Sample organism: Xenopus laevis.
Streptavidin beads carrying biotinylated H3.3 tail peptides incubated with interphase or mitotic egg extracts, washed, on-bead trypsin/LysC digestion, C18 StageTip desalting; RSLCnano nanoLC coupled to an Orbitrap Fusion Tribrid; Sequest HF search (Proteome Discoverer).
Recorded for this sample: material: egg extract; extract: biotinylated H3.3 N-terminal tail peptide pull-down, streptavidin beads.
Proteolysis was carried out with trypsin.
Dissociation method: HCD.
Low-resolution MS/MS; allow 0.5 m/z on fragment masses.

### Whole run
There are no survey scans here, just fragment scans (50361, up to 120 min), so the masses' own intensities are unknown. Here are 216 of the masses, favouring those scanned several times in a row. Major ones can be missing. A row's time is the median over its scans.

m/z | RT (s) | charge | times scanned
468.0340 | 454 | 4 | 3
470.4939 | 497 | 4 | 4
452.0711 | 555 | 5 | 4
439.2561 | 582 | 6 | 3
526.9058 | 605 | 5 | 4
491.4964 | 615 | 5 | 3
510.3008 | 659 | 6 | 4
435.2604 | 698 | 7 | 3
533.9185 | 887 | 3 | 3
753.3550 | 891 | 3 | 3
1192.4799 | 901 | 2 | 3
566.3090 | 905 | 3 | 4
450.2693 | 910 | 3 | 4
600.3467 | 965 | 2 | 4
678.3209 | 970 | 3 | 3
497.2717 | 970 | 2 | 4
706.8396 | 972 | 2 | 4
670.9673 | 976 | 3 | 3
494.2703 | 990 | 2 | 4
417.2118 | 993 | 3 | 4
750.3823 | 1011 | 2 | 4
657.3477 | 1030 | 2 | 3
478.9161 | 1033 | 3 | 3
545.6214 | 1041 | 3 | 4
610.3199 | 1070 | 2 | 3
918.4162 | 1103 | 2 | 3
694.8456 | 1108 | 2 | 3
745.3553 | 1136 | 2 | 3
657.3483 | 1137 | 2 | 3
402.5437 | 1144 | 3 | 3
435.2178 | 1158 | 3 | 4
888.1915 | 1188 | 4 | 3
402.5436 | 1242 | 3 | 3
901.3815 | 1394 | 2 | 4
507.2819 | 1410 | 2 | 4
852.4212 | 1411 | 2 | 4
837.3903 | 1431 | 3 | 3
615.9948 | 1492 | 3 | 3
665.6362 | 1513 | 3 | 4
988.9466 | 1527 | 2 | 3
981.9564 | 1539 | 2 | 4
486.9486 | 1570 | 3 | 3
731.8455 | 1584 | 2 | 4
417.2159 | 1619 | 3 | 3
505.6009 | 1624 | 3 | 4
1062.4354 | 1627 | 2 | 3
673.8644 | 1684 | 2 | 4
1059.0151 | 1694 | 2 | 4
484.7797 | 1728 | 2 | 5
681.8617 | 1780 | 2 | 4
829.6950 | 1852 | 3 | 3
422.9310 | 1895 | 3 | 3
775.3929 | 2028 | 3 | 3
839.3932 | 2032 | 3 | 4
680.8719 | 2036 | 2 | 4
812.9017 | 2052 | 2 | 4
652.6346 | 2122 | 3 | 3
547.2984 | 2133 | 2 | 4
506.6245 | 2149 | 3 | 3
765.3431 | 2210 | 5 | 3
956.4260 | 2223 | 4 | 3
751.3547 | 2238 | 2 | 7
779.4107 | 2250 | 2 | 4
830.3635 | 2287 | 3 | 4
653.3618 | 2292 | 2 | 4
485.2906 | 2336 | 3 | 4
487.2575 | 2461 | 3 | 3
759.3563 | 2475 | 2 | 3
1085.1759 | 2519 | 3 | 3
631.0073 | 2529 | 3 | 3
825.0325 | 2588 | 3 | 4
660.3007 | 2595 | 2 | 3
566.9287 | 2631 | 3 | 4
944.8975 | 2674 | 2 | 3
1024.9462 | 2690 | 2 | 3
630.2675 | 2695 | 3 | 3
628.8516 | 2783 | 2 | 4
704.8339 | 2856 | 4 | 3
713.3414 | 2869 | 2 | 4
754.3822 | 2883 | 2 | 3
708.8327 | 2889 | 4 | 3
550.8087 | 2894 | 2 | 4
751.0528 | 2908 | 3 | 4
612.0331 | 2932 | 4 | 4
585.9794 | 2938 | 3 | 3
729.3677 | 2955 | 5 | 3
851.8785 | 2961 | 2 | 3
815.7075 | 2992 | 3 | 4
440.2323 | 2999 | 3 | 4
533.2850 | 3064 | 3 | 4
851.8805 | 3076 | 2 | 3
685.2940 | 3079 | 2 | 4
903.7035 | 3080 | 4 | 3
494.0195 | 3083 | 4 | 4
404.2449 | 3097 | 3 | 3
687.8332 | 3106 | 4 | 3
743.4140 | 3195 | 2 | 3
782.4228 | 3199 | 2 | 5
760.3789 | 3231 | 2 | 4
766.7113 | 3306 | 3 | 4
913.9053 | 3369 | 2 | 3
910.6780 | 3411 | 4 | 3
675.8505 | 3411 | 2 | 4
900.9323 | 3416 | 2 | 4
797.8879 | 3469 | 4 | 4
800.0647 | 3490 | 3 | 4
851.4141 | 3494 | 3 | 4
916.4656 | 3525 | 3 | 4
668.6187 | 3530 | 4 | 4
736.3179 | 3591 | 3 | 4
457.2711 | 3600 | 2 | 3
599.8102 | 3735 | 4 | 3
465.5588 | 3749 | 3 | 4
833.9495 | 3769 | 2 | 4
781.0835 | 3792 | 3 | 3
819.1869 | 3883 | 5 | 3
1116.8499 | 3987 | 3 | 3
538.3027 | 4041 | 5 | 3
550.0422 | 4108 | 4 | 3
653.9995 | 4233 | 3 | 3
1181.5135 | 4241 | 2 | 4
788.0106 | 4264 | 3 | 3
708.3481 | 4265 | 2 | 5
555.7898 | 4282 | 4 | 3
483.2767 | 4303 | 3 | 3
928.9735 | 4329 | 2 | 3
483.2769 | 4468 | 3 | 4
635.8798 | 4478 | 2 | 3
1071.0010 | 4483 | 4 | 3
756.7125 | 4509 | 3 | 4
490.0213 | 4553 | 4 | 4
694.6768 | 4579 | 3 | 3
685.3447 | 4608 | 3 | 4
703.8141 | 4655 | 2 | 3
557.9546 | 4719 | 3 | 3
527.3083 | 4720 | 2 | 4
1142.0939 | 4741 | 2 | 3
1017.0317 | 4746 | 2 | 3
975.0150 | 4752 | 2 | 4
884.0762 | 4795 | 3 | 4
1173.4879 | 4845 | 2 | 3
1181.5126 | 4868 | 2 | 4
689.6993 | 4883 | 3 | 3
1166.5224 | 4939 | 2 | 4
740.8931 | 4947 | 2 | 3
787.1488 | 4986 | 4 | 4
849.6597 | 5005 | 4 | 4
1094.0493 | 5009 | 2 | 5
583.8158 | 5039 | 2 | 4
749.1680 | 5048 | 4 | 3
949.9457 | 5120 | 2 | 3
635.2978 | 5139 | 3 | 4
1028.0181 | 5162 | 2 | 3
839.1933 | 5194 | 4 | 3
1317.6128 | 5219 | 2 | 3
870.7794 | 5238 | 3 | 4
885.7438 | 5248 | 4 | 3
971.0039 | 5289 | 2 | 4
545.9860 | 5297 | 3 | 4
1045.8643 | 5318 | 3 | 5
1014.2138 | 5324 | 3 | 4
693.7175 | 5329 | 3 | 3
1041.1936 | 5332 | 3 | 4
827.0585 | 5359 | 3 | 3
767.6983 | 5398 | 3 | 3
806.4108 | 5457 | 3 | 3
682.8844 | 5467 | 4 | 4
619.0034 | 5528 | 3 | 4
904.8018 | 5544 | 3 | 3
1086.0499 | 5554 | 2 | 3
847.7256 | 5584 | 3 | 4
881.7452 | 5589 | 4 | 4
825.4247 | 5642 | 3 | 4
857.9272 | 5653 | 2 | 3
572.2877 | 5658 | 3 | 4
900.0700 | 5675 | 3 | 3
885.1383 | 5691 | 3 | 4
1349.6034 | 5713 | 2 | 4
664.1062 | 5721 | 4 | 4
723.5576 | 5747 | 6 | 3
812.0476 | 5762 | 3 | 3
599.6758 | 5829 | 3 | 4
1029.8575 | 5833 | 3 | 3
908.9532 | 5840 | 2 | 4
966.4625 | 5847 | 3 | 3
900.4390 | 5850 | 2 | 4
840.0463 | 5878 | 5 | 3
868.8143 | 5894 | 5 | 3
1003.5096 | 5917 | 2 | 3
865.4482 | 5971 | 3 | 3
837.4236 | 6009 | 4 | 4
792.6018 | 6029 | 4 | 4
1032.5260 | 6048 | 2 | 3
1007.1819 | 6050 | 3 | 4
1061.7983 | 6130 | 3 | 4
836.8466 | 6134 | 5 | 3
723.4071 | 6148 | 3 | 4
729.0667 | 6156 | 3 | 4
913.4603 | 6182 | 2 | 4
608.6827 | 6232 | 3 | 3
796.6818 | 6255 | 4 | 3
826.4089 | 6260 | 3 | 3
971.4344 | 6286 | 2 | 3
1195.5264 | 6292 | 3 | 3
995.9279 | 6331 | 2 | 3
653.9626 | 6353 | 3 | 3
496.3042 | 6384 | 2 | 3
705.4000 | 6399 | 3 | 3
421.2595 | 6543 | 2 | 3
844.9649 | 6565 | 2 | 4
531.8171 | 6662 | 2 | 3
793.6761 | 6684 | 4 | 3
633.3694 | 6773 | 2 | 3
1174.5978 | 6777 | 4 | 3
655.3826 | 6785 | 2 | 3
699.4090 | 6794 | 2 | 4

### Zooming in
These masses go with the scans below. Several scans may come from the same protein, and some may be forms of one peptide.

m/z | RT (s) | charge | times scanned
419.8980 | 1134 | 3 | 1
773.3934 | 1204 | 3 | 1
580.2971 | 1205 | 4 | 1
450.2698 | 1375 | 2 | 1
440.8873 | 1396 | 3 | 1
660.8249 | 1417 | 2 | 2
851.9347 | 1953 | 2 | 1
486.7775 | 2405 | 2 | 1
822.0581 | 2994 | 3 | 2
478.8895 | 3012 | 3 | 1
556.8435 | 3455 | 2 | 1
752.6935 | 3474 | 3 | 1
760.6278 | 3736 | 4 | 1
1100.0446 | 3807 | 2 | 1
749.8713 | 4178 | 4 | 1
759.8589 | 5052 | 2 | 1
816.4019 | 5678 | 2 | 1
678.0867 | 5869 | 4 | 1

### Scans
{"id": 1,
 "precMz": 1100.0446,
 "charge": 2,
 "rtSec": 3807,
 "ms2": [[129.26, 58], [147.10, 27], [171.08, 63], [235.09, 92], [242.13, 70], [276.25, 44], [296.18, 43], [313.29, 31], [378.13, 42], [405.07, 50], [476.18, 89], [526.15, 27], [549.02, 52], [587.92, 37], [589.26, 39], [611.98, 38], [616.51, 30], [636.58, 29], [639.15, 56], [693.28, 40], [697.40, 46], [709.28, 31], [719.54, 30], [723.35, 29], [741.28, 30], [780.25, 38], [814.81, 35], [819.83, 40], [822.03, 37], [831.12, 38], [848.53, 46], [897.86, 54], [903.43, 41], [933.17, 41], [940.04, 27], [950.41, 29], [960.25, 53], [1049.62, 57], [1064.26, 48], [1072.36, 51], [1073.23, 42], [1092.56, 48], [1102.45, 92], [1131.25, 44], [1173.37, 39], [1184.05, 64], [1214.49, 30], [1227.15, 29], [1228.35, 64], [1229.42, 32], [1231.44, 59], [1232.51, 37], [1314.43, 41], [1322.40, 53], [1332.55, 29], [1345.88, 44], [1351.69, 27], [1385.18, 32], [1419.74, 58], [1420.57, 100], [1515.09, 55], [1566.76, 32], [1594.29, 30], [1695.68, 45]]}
What each peak is: y1 = 147.10 | y5 = 589.26 | y10 = 1102.45 | y11 = 1231.44 | y11^2 = 616.51 | y12 = 1332.55 | y13 = 1419.74 | y14 = 1566.76 | y15 = 1695.68 | y15^2 = 848.53 | b2 = 171.08 | b3 = 242.13 | b7 = 780.25 | b9-H2O = 950.41 | a5 = 476.18 | y3 or b4 = 405.07 | y16^2 or b17^2 = 897.86 | y11 M+1 = 1232.51
Assignment: GIAYVEFSTEAEANKALEEK (confidence 0.98)
Protein: a variant or close relative of Nucleolin (ncl, P20397)

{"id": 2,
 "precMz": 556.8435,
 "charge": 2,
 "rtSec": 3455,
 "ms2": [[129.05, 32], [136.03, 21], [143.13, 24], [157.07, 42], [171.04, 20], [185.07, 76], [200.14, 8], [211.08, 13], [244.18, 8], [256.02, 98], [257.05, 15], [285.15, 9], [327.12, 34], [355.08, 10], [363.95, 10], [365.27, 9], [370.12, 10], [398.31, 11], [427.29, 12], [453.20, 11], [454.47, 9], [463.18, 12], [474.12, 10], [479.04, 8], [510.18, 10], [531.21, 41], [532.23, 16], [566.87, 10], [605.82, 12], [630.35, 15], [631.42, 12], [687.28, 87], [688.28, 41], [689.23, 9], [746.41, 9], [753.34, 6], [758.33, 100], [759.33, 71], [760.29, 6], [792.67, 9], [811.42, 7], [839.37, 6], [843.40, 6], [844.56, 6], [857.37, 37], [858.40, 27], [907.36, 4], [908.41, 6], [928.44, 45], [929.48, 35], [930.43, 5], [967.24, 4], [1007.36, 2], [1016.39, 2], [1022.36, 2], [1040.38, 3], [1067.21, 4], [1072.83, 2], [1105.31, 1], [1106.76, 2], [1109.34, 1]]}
What each peak is: y4 = 474.12 | y5 = 531.21 | y6 = 630.35 | y7 = 687.28 | y8 = 758.33 | y9 = 857.37 | y10 = 928.44 | b2 = 185.07 | b3 = 256.02 | b4 = 355.08 | y3-NH3 = 370.12 | a2 = 157.07 | a4 = 327.12 | a10 = 811.42 | y5 M+1 = 532.23 | y7 M+1 = 688.28
Assignment: ALAVAGVGSIVR (confidence 0.99)
Protein: Actin-related protein 2/3 complex subunit 5-A (arpc5-a, Q68FI4) (or a close relative)

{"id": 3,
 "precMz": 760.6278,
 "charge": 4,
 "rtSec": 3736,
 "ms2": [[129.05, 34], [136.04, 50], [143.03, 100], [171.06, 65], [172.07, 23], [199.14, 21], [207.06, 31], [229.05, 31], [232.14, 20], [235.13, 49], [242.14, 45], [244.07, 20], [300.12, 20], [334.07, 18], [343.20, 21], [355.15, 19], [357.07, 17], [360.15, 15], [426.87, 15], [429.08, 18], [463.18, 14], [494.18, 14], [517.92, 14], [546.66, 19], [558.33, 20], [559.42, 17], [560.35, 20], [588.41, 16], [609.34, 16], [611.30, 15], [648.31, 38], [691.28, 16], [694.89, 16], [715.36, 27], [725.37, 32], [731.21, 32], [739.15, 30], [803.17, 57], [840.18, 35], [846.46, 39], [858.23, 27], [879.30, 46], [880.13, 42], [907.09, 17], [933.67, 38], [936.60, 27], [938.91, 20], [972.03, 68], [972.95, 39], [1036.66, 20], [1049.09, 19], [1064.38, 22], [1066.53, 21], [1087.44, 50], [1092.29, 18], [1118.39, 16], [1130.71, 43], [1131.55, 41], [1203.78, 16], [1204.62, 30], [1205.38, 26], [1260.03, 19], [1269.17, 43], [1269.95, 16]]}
Against scan 1, this peptide measures about 840.41 Da heavier. Recurring here: that scan's b2 and b3. Moved by the same mass, divided by the ion's charge: scan 1's y11^2 to 1036.66 (y19^2 here).
What each peak is: y2 = 232.14 | y7 = 731.21 | y9^2 = 494.18 | y13^2 = 715.36 | y17^2 = 936.60 | y18^2 = 972.03 | y18^3 = 648.31 | y19^2 = 1036.66 | y20^2 = 1087.44 | y20^3 = 725.37 | y21^2 = 1130.71 | y22^3 = 803.17 | y23^3 = 846.46 | y24^3 = 879.30 | y25^3 = 933.67 | b2 = 171.06 | b3 = 242.14 | y3-H2O = 343.20 | a2 = 143.03 | immonium Y = 136.04
Assignment: GIAYVEFSTEAEANKALEEKQGAEIEGR (confidence 0.99)
Protein: a variant or close relative of Nucleolin (ncl, P20397)

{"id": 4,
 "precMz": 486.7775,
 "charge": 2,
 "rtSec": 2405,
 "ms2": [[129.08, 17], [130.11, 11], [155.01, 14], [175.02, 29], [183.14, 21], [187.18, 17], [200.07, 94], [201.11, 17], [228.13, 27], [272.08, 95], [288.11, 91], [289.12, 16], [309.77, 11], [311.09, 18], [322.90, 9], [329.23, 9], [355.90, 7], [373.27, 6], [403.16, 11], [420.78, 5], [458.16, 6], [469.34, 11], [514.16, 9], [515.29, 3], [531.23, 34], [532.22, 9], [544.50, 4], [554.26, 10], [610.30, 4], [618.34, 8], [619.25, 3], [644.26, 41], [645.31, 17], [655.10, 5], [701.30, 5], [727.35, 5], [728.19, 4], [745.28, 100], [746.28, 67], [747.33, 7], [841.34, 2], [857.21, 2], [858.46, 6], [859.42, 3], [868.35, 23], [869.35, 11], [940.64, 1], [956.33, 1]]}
What each peak is: y1 = 175.02 | y2 = 288.11 | y3 = 403.16 | y4 = 531.23 | y5 = 644.26 | y5^2 = 322.90 | y6 = 745.28 | y6^2 = 373.27 | y7 = 858.46 | b2 = 228.13 | b3 = 329.23 | y4-NH3 = 514.16 | y6-H2O = 727.35 | y7-NH3 = 841.34 | y7-H2O^2 = 420.78 | b3-H2O = 311.09 | a2 = 200.07 | y4-NH3 M+1 = 515.29 | y4 M+1 = 532.22 | y5 M+1 = 645.31 | y7 M+1 = 859.42
Assignment: NLTIQDIR (confidence 0.99)
Protein: Nucleolin (ncl, P20397)

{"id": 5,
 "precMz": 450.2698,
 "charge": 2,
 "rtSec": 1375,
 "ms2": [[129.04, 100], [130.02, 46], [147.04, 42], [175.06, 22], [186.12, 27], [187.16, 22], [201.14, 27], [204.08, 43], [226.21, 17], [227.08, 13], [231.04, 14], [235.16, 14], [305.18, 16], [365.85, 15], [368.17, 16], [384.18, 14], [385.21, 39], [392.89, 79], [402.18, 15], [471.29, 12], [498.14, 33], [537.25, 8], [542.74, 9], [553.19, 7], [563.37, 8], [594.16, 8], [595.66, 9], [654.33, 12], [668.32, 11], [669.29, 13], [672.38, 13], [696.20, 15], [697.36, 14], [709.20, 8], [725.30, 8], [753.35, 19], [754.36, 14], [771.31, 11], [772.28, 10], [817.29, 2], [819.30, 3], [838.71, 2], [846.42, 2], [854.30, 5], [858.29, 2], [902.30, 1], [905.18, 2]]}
What each peak is: y1 = 147.04 | y2 = 204.08 | y3 = 305.18 | y4 = 402.18 | y7^2 = 392.89 | b3 = 385.21 | b4 = 498.14 | b6 = 696.20 | b7 = 753.35 | y1-H2O = 129.04 | y2-H2O = 186.12 | y6-NH3 = 654.33 | b3-NH3 = 368.17 | a2 = 201.14 | a6 = 668.32
Assignment: DIRIPTGK (confidence 0.99)
Protein: Nucleolin (ncl, P20397)

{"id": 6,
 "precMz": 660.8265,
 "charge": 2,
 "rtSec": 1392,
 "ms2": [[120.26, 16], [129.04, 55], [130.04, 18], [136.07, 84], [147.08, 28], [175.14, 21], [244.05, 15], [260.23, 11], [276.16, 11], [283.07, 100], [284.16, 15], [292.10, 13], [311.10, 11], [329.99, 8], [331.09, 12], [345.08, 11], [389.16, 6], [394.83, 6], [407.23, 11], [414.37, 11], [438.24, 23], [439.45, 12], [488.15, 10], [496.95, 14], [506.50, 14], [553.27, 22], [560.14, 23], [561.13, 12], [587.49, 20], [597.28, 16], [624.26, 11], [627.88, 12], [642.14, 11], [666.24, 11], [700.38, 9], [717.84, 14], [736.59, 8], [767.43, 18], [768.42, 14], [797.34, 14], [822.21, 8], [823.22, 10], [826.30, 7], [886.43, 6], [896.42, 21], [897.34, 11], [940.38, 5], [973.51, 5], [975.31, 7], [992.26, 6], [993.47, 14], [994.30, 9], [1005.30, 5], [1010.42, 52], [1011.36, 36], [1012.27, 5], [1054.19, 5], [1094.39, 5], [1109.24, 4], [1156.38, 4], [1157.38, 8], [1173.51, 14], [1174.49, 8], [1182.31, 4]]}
What each peak is: y1 = 147.08 | y3 = 438.24 | y4 = 553.27 | y5 = 666.24 | y6 = 767.43 | y7 = 896.42 | y8 = 1010.42 | y9 = 1173.51 | y9^2 = 587.49 | b2 = 311.10 | y1-H2O = 129.04 | y8-NH3 = 993.47 | b3-H2O = 407.23 | b9-NH3 = 1157.38 | a2 = 283.07 | immonium Y = 136.07 | y7 M+1 = 897.34 | y8-NH3 M+1 = 994.30 | y8 M+1 = 1011.36
Assignment: FYNETIDYKK (confidence 0.99)
Protein: a variant or close relative of Cytochrome c oxidase subunit NDUFA4 (ndufa4.S, Q641S0)

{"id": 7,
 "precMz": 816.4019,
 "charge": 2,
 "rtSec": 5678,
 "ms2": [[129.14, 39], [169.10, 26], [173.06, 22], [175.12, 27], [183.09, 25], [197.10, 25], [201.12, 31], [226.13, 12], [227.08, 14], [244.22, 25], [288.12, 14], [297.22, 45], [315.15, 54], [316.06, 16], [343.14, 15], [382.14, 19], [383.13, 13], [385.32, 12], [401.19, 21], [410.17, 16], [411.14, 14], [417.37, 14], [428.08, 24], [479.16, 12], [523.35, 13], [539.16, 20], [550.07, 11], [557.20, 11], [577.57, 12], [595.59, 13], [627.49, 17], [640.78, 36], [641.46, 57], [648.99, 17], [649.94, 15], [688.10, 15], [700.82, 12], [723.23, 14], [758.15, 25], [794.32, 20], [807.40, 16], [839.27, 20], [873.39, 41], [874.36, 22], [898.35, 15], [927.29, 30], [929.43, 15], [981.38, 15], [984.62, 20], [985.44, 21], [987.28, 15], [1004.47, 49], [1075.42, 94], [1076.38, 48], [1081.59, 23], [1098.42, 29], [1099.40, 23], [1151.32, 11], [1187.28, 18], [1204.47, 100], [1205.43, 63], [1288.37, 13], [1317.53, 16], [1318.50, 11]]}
What each peak is: y1 = 175.12 | y2 = 288.12 | y3 = 401.19 | y6 = 758.15 | y7 = 873.39 | y8 = 1004.47 | y9 = 1075.42 | y10 = 1204.47 | y11 = 1317.53 | b2 = 201.12 | b3 = 315.15 | b4 = 428.08 | b5 = 557.20 | b2-H2O = 183.09 | b3-H2O = 297.22 | b4-H2O = 410.17 | b5-H2O = 539.16 | b9-H2O = 985.44 | b10-H2O = 1098.42 | a2 = 173.06 | precursor-H2O^2 = 807.40 | y9 M+1 = 1076.38 | y10 M+1 = 1205.43 | y11 M+1 = 1318.50
Assignment: EANIEAMDELDILR (confidence 0.99)
Protein: LOC443656 protein (LOC443656, Q6GNJ0)

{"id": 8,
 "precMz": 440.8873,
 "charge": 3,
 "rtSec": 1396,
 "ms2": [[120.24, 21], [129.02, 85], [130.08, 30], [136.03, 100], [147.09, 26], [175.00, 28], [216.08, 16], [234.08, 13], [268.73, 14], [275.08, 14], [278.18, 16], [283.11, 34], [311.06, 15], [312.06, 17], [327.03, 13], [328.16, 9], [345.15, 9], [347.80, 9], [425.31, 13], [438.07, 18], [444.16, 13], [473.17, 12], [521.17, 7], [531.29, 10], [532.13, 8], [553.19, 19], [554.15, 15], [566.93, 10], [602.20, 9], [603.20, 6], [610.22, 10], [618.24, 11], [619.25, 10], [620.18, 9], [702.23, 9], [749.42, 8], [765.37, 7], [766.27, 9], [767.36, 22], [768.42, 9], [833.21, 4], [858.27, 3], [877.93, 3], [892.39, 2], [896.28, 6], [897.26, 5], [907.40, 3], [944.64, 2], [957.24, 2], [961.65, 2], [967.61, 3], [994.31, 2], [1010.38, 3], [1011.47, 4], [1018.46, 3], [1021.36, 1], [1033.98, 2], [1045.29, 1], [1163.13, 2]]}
The same neutral mass as scan 6, at another charge and at about the same time. Recurring here: that scan's b2, y1, y3, y4, y6, y7 and y8.
What each peak is: y1 = 147.09 | y2 = 275.08 | y3 = 438.07 | y4 = 553.19 | y6 = 767.36 | y7 = 896.28 | y8 = 1010.38 | b2 = 311.06 | y1-H2O = 129.02 | y6-H2O = 749.42 | a2 = 283.11 | immonium Y = 136.03 | y6 M+1 = 768.42
Assignment: FYNETIDYKK (confidence 0.99)
Protein: a variant or close relative of Cytochrome c oxidase subunit NDUFA4 (ndufa4.S, Q641S0)

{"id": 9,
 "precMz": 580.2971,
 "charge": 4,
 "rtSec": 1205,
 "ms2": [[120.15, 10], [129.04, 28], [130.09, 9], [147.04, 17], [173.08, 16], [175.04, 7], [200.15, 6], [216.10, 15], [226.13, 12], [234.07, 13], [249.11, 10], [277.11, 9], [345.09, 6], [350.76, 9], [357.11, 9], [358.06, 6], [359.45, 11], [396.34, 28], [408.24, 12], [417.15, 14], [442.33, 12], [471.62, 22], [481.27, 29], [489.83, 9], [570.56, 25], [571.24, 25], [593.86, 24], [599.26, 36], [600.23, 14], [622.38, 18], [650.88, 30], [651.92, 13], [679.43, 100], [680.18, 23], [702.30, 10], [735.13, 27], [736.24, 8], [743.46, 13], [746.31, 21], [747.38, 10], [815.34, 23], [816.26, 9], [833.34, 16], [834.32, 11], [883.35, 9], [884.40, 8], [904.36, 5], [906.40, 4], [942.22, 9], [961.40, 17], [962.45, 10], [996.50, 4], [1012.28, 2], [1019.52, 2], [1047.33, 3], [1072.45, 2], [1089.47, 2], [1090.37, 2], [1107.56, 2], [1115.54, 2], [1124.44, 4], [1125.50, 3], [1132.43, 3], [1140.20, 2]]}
What each peak is: y1 = 147.04 | y2 = 234.07 | y10 = 904.36 | y12 = 1089.47 | y13^2 = 593.86 | y14^2 = 622.38 | y15^2 = 650.88 | y17^2 = 743.46 | b3 = 357.11 | b5 = 599.26 | b6 = 746.31 | b7 = 833.34 | b7^2 = 417.15 | b11 = 1132.43 | y1-H2O = 129.04 | y2-H2O = 216.10 | y3-NH3 = 345.09 | y12-NH3 = 1072.45 | b7-H2O = 815.34 | a2 = 173.08 | a5 = 571.24 | b8^2 or y11^2 = 481.27 | y16^2 or b13^2 = 679.43 | y11 or b8 = 961.40 | immonium F = 120.15 | b5 M+1 = 600.23 | b6 M+1 = 747.38 | b7-H2O M+1 = 816.26 | b7 M+1 = 834.32
Assignment: SIRLEFSQGGGPQGGGRGGSAQSK (confidence 0.99)
Protein: Nucleolin (ncl, P20397)

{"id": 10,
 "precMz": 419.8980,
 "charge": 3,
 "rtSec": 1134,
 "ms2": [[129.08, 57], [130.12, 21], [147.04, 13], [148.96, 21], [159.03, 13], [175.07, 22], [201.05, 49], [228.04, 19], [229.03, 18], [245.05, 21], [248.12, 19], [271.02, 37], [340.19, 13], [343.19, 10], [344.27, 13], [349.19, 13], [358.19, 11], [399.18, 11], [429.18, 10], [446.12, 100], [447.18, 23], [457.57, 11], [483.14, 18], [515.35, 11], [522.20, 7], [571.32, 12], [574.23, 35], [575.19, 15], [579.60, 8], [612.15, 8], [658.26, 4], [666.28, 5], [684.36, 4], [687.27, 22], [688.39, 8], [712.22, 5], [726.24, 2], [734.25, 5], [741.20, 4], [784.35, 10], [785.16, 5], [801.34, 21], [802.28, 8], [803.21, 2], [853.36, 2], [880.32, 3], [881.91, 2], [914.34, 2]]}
What each peak is: y1 = 175.07 | y3 = 349.19 | y4 = 446.12 | y5 = 574.23 | y6 = 687.27 | y6^2 = 344.27 | y7 = 801.34 | y8 = 914.34 | y8^2 = 457.57 | y9^2 = 515.35 | y10^2 = 579.60 | b6 = 684.36 | y2-NH3 = 245.05 | b6-H2O = 666.28 | a2 = 201.05 | y4-NH3 or a4 = 429.18 | y7-NH3 or a7 = 784.35 | y4 M+1 = 447.18 | y5 M+1 = 575.19 | y6 M+1 = 688.39 | y7 M+1 = 802.28
Assignment: VEDLNLKPSSR (confidence 0.99)
Protein: LOC443656 protein (LOC443656, Q6GNJ0)

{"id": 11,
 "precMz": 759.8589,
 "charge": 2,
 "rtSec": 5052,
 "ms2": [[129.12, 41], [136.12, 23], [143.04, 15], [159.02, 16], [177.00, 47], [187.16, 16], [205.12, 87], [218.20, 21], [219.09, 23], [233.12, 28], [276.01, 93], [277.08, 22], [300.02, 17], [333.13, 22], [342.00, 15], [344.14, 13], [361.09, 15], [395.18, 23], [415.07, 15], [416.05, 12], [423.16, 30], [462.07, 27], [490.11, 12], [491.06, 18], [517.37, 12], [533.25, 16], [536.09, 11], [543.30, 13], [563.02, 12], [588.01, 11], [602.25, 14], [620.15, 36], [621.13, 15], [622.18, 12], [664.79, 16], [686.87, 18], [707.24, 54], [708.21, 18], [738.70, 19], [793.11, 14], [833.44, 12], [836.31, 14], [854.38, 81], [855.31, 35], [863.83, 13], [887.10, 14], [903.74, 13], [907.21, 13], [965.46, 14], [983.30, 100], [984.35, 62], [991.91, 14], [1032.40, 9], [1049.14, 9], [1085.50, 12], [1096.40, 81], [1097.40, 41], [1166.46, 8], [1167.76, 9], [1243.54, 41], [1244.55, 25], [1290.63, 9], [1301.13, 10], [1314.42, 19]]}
What each peak is: y2 = 218.20 | y3 = 333.13 | y4 = 462.07 | y5 = 533.25 | y6 = 620.15 | y7 = 707.24 | y8 = 854.38 | y9 = 983.30 | y10 = 1096.40 | y11 = 1243.54 | y12 = 1314.42 | b2 = 205.12 | b3 = 276.01 | b4 = 423.16 | b5 = 536.09 | y1-H2O = 129.12 | y6-H2O = 602.25 | y8-H2O = 836.31 | b2-H2O = 187.16 | a2 = 177.00 | a4 = 395.18 | y6 M+1 = 621.13 | y7 M+1 = 708.21 | y8 M+1 = 855.31 | y9 M+1 = 984.35 | y10 M+1 = 1097.40 | y11 M+1 = 1244.55
Assignment: GFAFIEFSSAEDAK (confidence 0.99)
Protein: Nucleolin (ncl, P20397)

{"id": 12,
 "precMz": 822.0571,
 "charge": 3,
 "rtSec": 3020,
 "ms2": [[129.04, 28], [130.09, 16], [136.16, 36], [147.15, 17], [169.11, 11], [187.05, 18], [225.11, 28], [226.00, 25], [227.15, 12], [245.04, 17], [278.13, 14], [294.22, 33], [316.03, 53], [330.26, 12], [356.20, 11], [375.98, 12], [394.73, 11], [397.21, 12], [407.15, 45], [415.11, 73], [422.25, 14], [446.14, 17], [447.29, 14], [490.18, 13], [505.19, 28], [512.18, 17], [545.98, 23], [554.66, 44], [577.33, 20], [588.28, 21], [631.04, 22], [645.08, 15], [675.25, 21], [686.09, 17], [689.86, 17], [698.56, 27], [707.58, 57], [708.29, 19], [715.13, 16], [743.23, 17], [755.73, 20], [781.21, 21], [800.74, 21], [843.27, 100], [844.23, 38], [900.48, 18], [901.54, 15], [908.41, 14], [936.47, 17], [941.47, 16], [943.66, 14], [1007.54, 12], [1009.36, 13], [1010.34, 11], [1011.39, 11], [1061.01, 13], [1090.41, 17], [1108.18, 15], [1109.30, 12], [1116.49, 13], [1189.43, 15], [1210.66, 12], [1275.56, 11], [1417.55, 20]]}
What each peak is: y1 = 147.15 | y8 = 843.27 | y8^2 = 422.25 | b8 = 781.21 | b10 = 1009.36 | b10^2 = 505.19 | b11^2 = 554.66 | b18^2 = 908.41 | b3-H2O = 278.13 | b11-H2O = 1090.41 | a5 = 512.18 | y23^2 or b12-H2O = 1189.43 | y8 M+1 = 844.23
Assignment: SAHDESPGNNVVDISVPPTTDGQK (confidence 0.90)
Protein: small monomeric GTPase (rab11b.L, A0A974I0Y5)

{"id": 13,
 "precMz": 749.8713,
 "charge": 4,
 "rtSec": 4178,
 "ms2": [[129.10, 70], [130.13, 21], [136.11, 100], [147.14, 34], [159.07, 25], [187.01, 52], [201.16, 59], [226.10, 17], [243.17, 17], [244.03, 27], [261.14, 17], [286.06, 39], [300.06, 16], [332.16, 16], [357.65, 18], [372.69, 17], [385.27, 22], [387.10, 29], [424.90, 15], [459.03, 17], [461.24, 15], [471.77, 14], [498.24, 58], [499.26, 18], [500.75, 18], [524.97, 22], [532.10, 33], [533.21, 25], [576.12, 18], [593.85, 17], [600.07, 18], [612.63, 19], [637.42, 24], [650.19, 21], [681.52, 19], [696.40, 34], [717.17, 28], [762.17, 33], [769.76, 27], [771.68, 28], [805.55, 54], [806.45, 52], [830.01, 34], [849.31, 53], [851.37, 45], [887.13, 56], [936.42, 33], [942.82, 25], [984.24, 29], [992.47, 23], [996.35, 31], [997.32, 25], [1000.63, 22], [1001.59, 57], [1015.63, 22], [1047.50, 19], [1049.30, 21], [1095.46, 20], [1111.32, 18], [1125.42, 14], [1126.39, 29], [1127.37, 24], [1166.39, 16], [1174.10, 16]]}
What each peak is: y1 = 147.14 | y2 = 261.14 | y3 = 332.16 | y4 = 461.24 | y5 = 532.10 | y7 = 762.17 | y8 = 849.31 | y9 = 996.35 | y10 = 1125.42 | b3 = 385.27 | b4 = 498.24 | b6 = 696.40 | b11 = 1126.39 | b15^2 = 769.76 | b16^2 = 805.55 | b17^2 = 887.13 | y1-H2O = 129.10 | y2-NH3 = 244.03 | a2 = 201.16 | b18^2 or y17^2 = 936.42 | immonium Y = 136.11 | b4 M+1 = 499.26 | b11 M+1 = 1127.37
Assignment: DIRIPTGNDGSNKGIAYVEFSTEAEANK (confidence 0.99)
Protein: a variant or close relative of Nucleolin (ncl, P20397)

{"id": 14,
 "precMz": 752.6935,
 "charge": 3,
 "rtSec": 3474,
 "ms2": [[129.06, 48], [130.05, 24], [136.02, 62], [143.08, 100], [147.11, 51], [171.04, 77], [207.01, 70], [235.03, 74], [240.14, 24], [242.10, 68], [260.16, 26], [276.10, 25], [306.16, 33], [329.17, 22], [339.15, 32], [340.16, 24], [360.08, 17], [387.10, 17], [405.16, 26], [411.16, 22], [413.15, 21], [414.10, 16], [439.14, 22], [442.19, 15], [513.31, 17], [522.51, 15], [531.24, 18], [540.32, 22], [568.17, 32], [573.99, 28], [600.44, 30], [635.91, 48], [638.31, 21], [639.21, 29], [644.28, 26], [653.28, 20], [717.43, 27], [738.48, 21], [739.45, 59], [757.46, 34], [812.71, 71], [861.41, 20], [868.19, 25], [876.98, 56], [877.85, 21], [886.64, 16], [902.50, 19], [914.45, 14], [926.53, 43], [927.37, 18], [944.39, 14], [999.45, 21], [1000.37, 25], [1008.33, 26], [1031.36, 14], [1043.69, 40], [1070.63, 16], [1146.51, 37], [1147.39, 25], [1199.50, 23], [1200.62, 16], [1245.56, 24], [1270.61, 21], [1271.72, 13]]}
What each peak is: y1 = 147.11 | y2 = 276.10 | y6 = 717.43 | y8 = 902.50 | y9 = 1031.36 | y10 = 1146.51 | y10^2 = 573.99 | y11^2 = 638.31 | y14^2 = 812.71 | y15^2 = 876.98 | y17^2 = 1008.33 | y18^2 = 1043.69 | b2 = 171.04 | b3 = 242.10 | y1-H2O = 129.06 | a2 = 143.08 | y3-H2O or b4-H2O = 387.10 | y3 or b4 = 405.16 | y16^2 or b17^2 = 926.53 | immonium Y = 136.02 | y10 M+1 = 1147.39
Assignment: GIAYVEFSNEDEANKALEEK (confidence 0.99)
Protein: Nucleolin (ncl, P20397)

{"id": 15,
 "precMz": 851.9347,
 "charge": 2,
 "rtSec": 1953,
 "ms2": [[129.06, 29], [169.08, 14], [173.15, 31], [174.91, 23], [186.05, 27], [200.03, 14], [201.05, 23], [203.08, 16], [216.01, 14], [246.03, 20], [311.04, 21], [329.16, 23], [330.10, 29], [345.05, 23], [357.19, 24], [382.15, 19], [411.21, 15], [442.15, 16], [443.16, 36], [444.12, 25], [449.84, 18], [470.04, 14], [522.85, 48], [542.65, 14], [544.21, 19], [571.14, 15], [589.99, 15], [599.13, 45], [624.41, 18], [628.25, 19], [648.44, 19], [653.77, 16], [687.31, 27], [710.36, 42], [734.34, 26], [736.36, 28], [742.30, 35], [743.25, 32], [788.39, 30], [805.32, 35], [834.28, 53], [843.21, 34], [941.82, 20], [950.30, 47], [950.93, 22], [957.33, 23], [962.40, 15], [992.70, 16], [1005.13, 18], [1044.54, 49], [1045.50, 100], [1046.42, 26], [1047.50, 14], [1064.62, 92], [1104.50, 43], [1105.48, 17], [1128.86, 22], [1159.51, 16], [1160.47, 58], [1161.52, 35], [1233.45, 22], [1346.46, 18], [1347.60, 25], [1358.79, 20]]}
What each peak is: y1 = 174.91 | y6 = 571.14 | y7 = 628.25 | y9 = 742.30 | y11 = 957.33 | y12 = 1104.50 | y13 = 1233.45 | y14 = 1346.46 | b2 = 201.05 | b3 = 357.19 | b5 = 599.13 | b15^2 = 736.36 | a2 = 173.15 | a3 = 329.16 | a4 = 442.15 | a7 = 805.32 | b4 or y11-H2O^2 = 470.04 | precursor-H2O^2 = 843.21 | y12 M+1 = 1105.48
Assignment: SIRLEFSQGGGPQGGGR (confidence 0.99)
Protein: Nucleolin (ncl, P20397)

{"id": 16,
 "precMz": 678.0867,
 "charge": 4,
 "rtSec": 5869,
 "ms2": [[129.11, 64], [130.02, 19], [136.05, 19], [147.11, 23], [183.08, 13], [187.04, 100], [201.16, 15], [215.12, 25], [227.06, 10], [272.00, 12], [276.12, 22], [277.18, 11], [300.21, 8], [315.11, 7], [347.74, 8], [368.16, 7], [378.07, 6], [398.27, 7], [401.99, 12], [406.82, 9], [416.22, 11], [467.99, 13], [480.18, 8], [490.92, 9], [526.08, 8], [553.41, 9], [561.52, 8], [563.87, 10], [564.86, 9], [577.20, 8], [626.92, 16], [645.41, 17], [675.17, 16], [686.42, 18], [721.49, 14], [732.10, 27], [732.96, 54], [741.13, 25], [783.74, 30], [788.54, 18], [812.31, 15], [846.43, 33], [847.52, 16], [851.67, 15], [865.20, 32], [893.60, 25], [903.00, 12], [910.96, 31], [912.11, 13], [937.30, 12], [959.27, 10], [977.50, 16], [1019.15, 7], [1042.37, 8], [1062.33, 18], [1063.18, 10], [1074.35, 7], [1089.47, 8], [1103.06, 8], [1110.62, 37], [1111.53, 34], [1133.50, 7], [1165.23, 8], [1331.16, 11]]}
What each peak is: y1 = 147.11 | y2 = 276.12 | y4 = 480.18 | y11^2 = 675.17 | y14^2 = 846.43 | y15^2 = 910.96 | y18^2 = 1062.33 | y19^2 = 1110.62 | y20^3 = 783.74 | b2 = 215.12 | b10 = 1133.50 | b16^2 = 937.30 | b21^3 = 812.31 | y1-H2O = 129.11 | y9-NH3 = 1089.47 | b17-H2O^2 = 977.50 | a2 = 187.04
Assignment: DVFKPSTNEDLDELLRVEEGFEK (confidence 0.99)
Protein: LOC443656 protein (LOC443656, Q6GNJ0)

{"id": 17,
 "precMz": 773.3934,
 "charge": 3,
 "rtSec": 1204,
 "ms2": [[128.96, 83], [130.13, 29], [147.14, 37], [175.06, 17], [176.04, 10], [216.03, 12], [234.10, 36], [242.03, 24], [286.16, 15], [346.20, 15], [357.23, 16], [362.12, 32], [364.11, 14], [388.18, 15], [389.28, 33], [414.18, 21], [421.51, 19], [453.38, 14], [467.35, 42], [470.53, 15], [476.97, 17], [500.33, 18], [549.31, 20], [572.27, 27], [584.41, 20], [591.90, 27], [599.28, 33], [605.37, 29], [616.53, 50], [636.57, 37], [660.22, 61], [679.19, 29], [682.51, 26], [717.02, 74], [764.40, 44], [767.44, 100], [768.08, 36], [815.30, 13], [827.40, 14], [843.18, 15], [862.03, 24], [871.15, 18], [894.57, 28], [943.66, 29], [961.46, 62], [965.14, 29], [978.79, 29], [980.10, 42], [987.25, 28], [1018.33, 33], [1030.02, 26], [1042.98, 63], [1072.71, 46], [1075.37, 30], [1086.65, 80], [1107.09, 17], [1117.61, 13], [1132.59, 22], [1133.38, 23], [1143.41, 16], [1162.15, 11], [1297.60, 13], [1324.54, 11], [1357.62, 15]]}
The same neutral mass as scan 9, in a different charge state and at about the same time. Shared peaks include that scan's b3, b5, b11, y1 and y2.
What each peak is: y1 = 147.14 | y2 = 234.10 | y3 = 362.12 | y12^3 = 364.11 | b3 = 357.23 | b5 = 599.28 | b9 = 1018.33 | b10 = 1075.37 | b11 = 1132.59 | b17^2 = 843.18 | b20^2 = 943.66 | b21^2 = 978.79 | b22^2 = 1042.98 | b23^2 = 1086.65 | y1-H2O = 128.96 | y2-H2O = 216.03 | y23-H2O^2 = 1107.09 | b7-H2O = 815.30 | y16^2 or b13^2 = 679.19 | y11 or b8 = 961.46 | y16 or b13 = 1357.62 | precursor-H2O^3 = 767.44
Assignment: SIRLEFSQGGGPQGGGRGGSAQSK (confidence 0.99)
Protein: Nucleolin (ncl, P20397)

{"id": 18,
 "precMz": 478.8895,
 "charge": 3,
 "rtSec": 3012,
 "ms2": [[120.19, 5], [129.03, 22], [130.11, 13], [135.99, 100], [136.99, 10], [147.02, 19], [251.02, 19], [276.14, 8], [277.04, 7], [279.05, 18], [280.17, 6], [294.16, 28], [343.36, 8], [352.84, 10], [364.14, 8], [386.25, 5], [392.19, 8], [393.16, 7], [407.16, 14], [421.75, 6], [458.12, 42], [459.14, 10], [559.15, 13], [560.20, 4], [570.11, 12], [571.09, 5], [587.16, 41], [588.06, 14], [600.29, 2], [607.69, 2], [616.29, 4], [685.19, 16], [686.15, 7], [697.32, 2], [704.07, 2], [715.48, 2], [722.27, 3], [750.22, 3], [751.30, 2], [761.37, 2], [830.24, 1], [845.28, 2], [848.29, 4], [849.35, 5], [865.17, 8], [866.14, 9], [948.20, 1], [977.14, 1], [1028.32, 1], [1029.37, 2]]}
What each peak is: y1 = 147.02 | y3 = 407.16 | y4 = 570.11 | y5 = 685.19 | y6 = 848.29 | b4 = 458.12 | b5 = 587.16 | b6 = 750.22 | b7 = 865.17 | b8 = 1028.32 | y1-H2O = 129.03 | y2-H2O = 276.14 | y2 or b5^2 = 294.16 | immonium F = 120.19 | immonium Y = 135.99 | b4 M+1 = 459.14 | b5 M+1 = 588.06 | y5 M+1 = 686.15
Assignment: ARDDEYDYLFK (confidence 0.99)
Protein: small monomeric GTPase (rab11b.L, A0A974I0Y5)

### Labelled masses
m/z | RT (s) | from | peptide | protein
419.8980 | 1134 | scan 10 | VEDLNLKPSSR | LOC443656 protein (Q6GNJ0)
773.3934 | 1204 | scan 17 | SIRLEFSQGGGPQGGGRGGSAQSK | ncl
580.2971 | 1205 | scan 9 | SIRLEFSQGGGPQGGGRGGSAQSK | ncl
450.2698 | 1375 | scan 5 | DIRIPTGK | ncl
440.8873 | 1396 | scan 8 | FYNETIDYKK | a variant or close relative of ndufa4.S
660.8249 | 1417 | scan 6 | FYNETIDYKK | a variant or close relative of ndufa4.S
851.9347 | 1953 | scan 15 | SIRLEFSQGGGPQGGGR | ncl
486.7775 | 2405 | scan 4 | NLTIQDIR | ncl
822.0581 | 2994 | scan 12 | SAHDESPGNNVVDISVPPTTDGQK | rab11b.L
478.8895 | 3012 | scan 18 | ARDDEYDYLFK | rab11b.L
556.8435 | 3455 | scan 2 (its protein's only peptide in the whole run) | ALAVAGVGSIVR | arpc5-a (or a close relative) (rests on one peptide)
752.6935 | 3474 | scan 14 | GIAYVEFSNEDEANKALEEK | ncl
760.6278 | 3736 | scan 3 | GIAYVEFSTEAEANKALEEKQGAEIEGR | a variant or close relative of ncl
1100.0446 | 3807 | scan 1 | GIAYVEFSTEAEANKALEEK | a variant or close relative of ncl
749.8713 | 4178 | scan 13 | DIRIPTGNDGSNKGIAYVEFSTEAEANK | a variant or close relative of ncl
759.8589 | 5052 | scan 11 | GFAFIEFSSAEDAK | ncl
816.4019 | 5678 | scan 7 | EANIEAMDELDILR | LOC443656 protein (Q6GNJ0)
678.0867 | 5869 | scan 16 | DVFKPSTNEDLDELLRVEEGFEK | LOC443656 protein (Q6GNJ0)

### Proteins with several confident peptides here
- Scans 1, 3, 4, 5, 9, 11, 13, 14, 15 and 17: 9 peptides of Nucleolin (ncl, P20397) or of its close relatives.
- Scans 7, 10 and 16: 3 peptides of LOC443656 protein (LOC443656, Q6GNJ0). These scans cover residues 227-237, 299-321 and 361-374 of its 390 residues.
- Scans 12 and 18: 2 peptides of small monomeric GTPase (rab11b.L, A0A974I0Y5). These scans cover residues 3-13 and 185-208 of its 218 residues.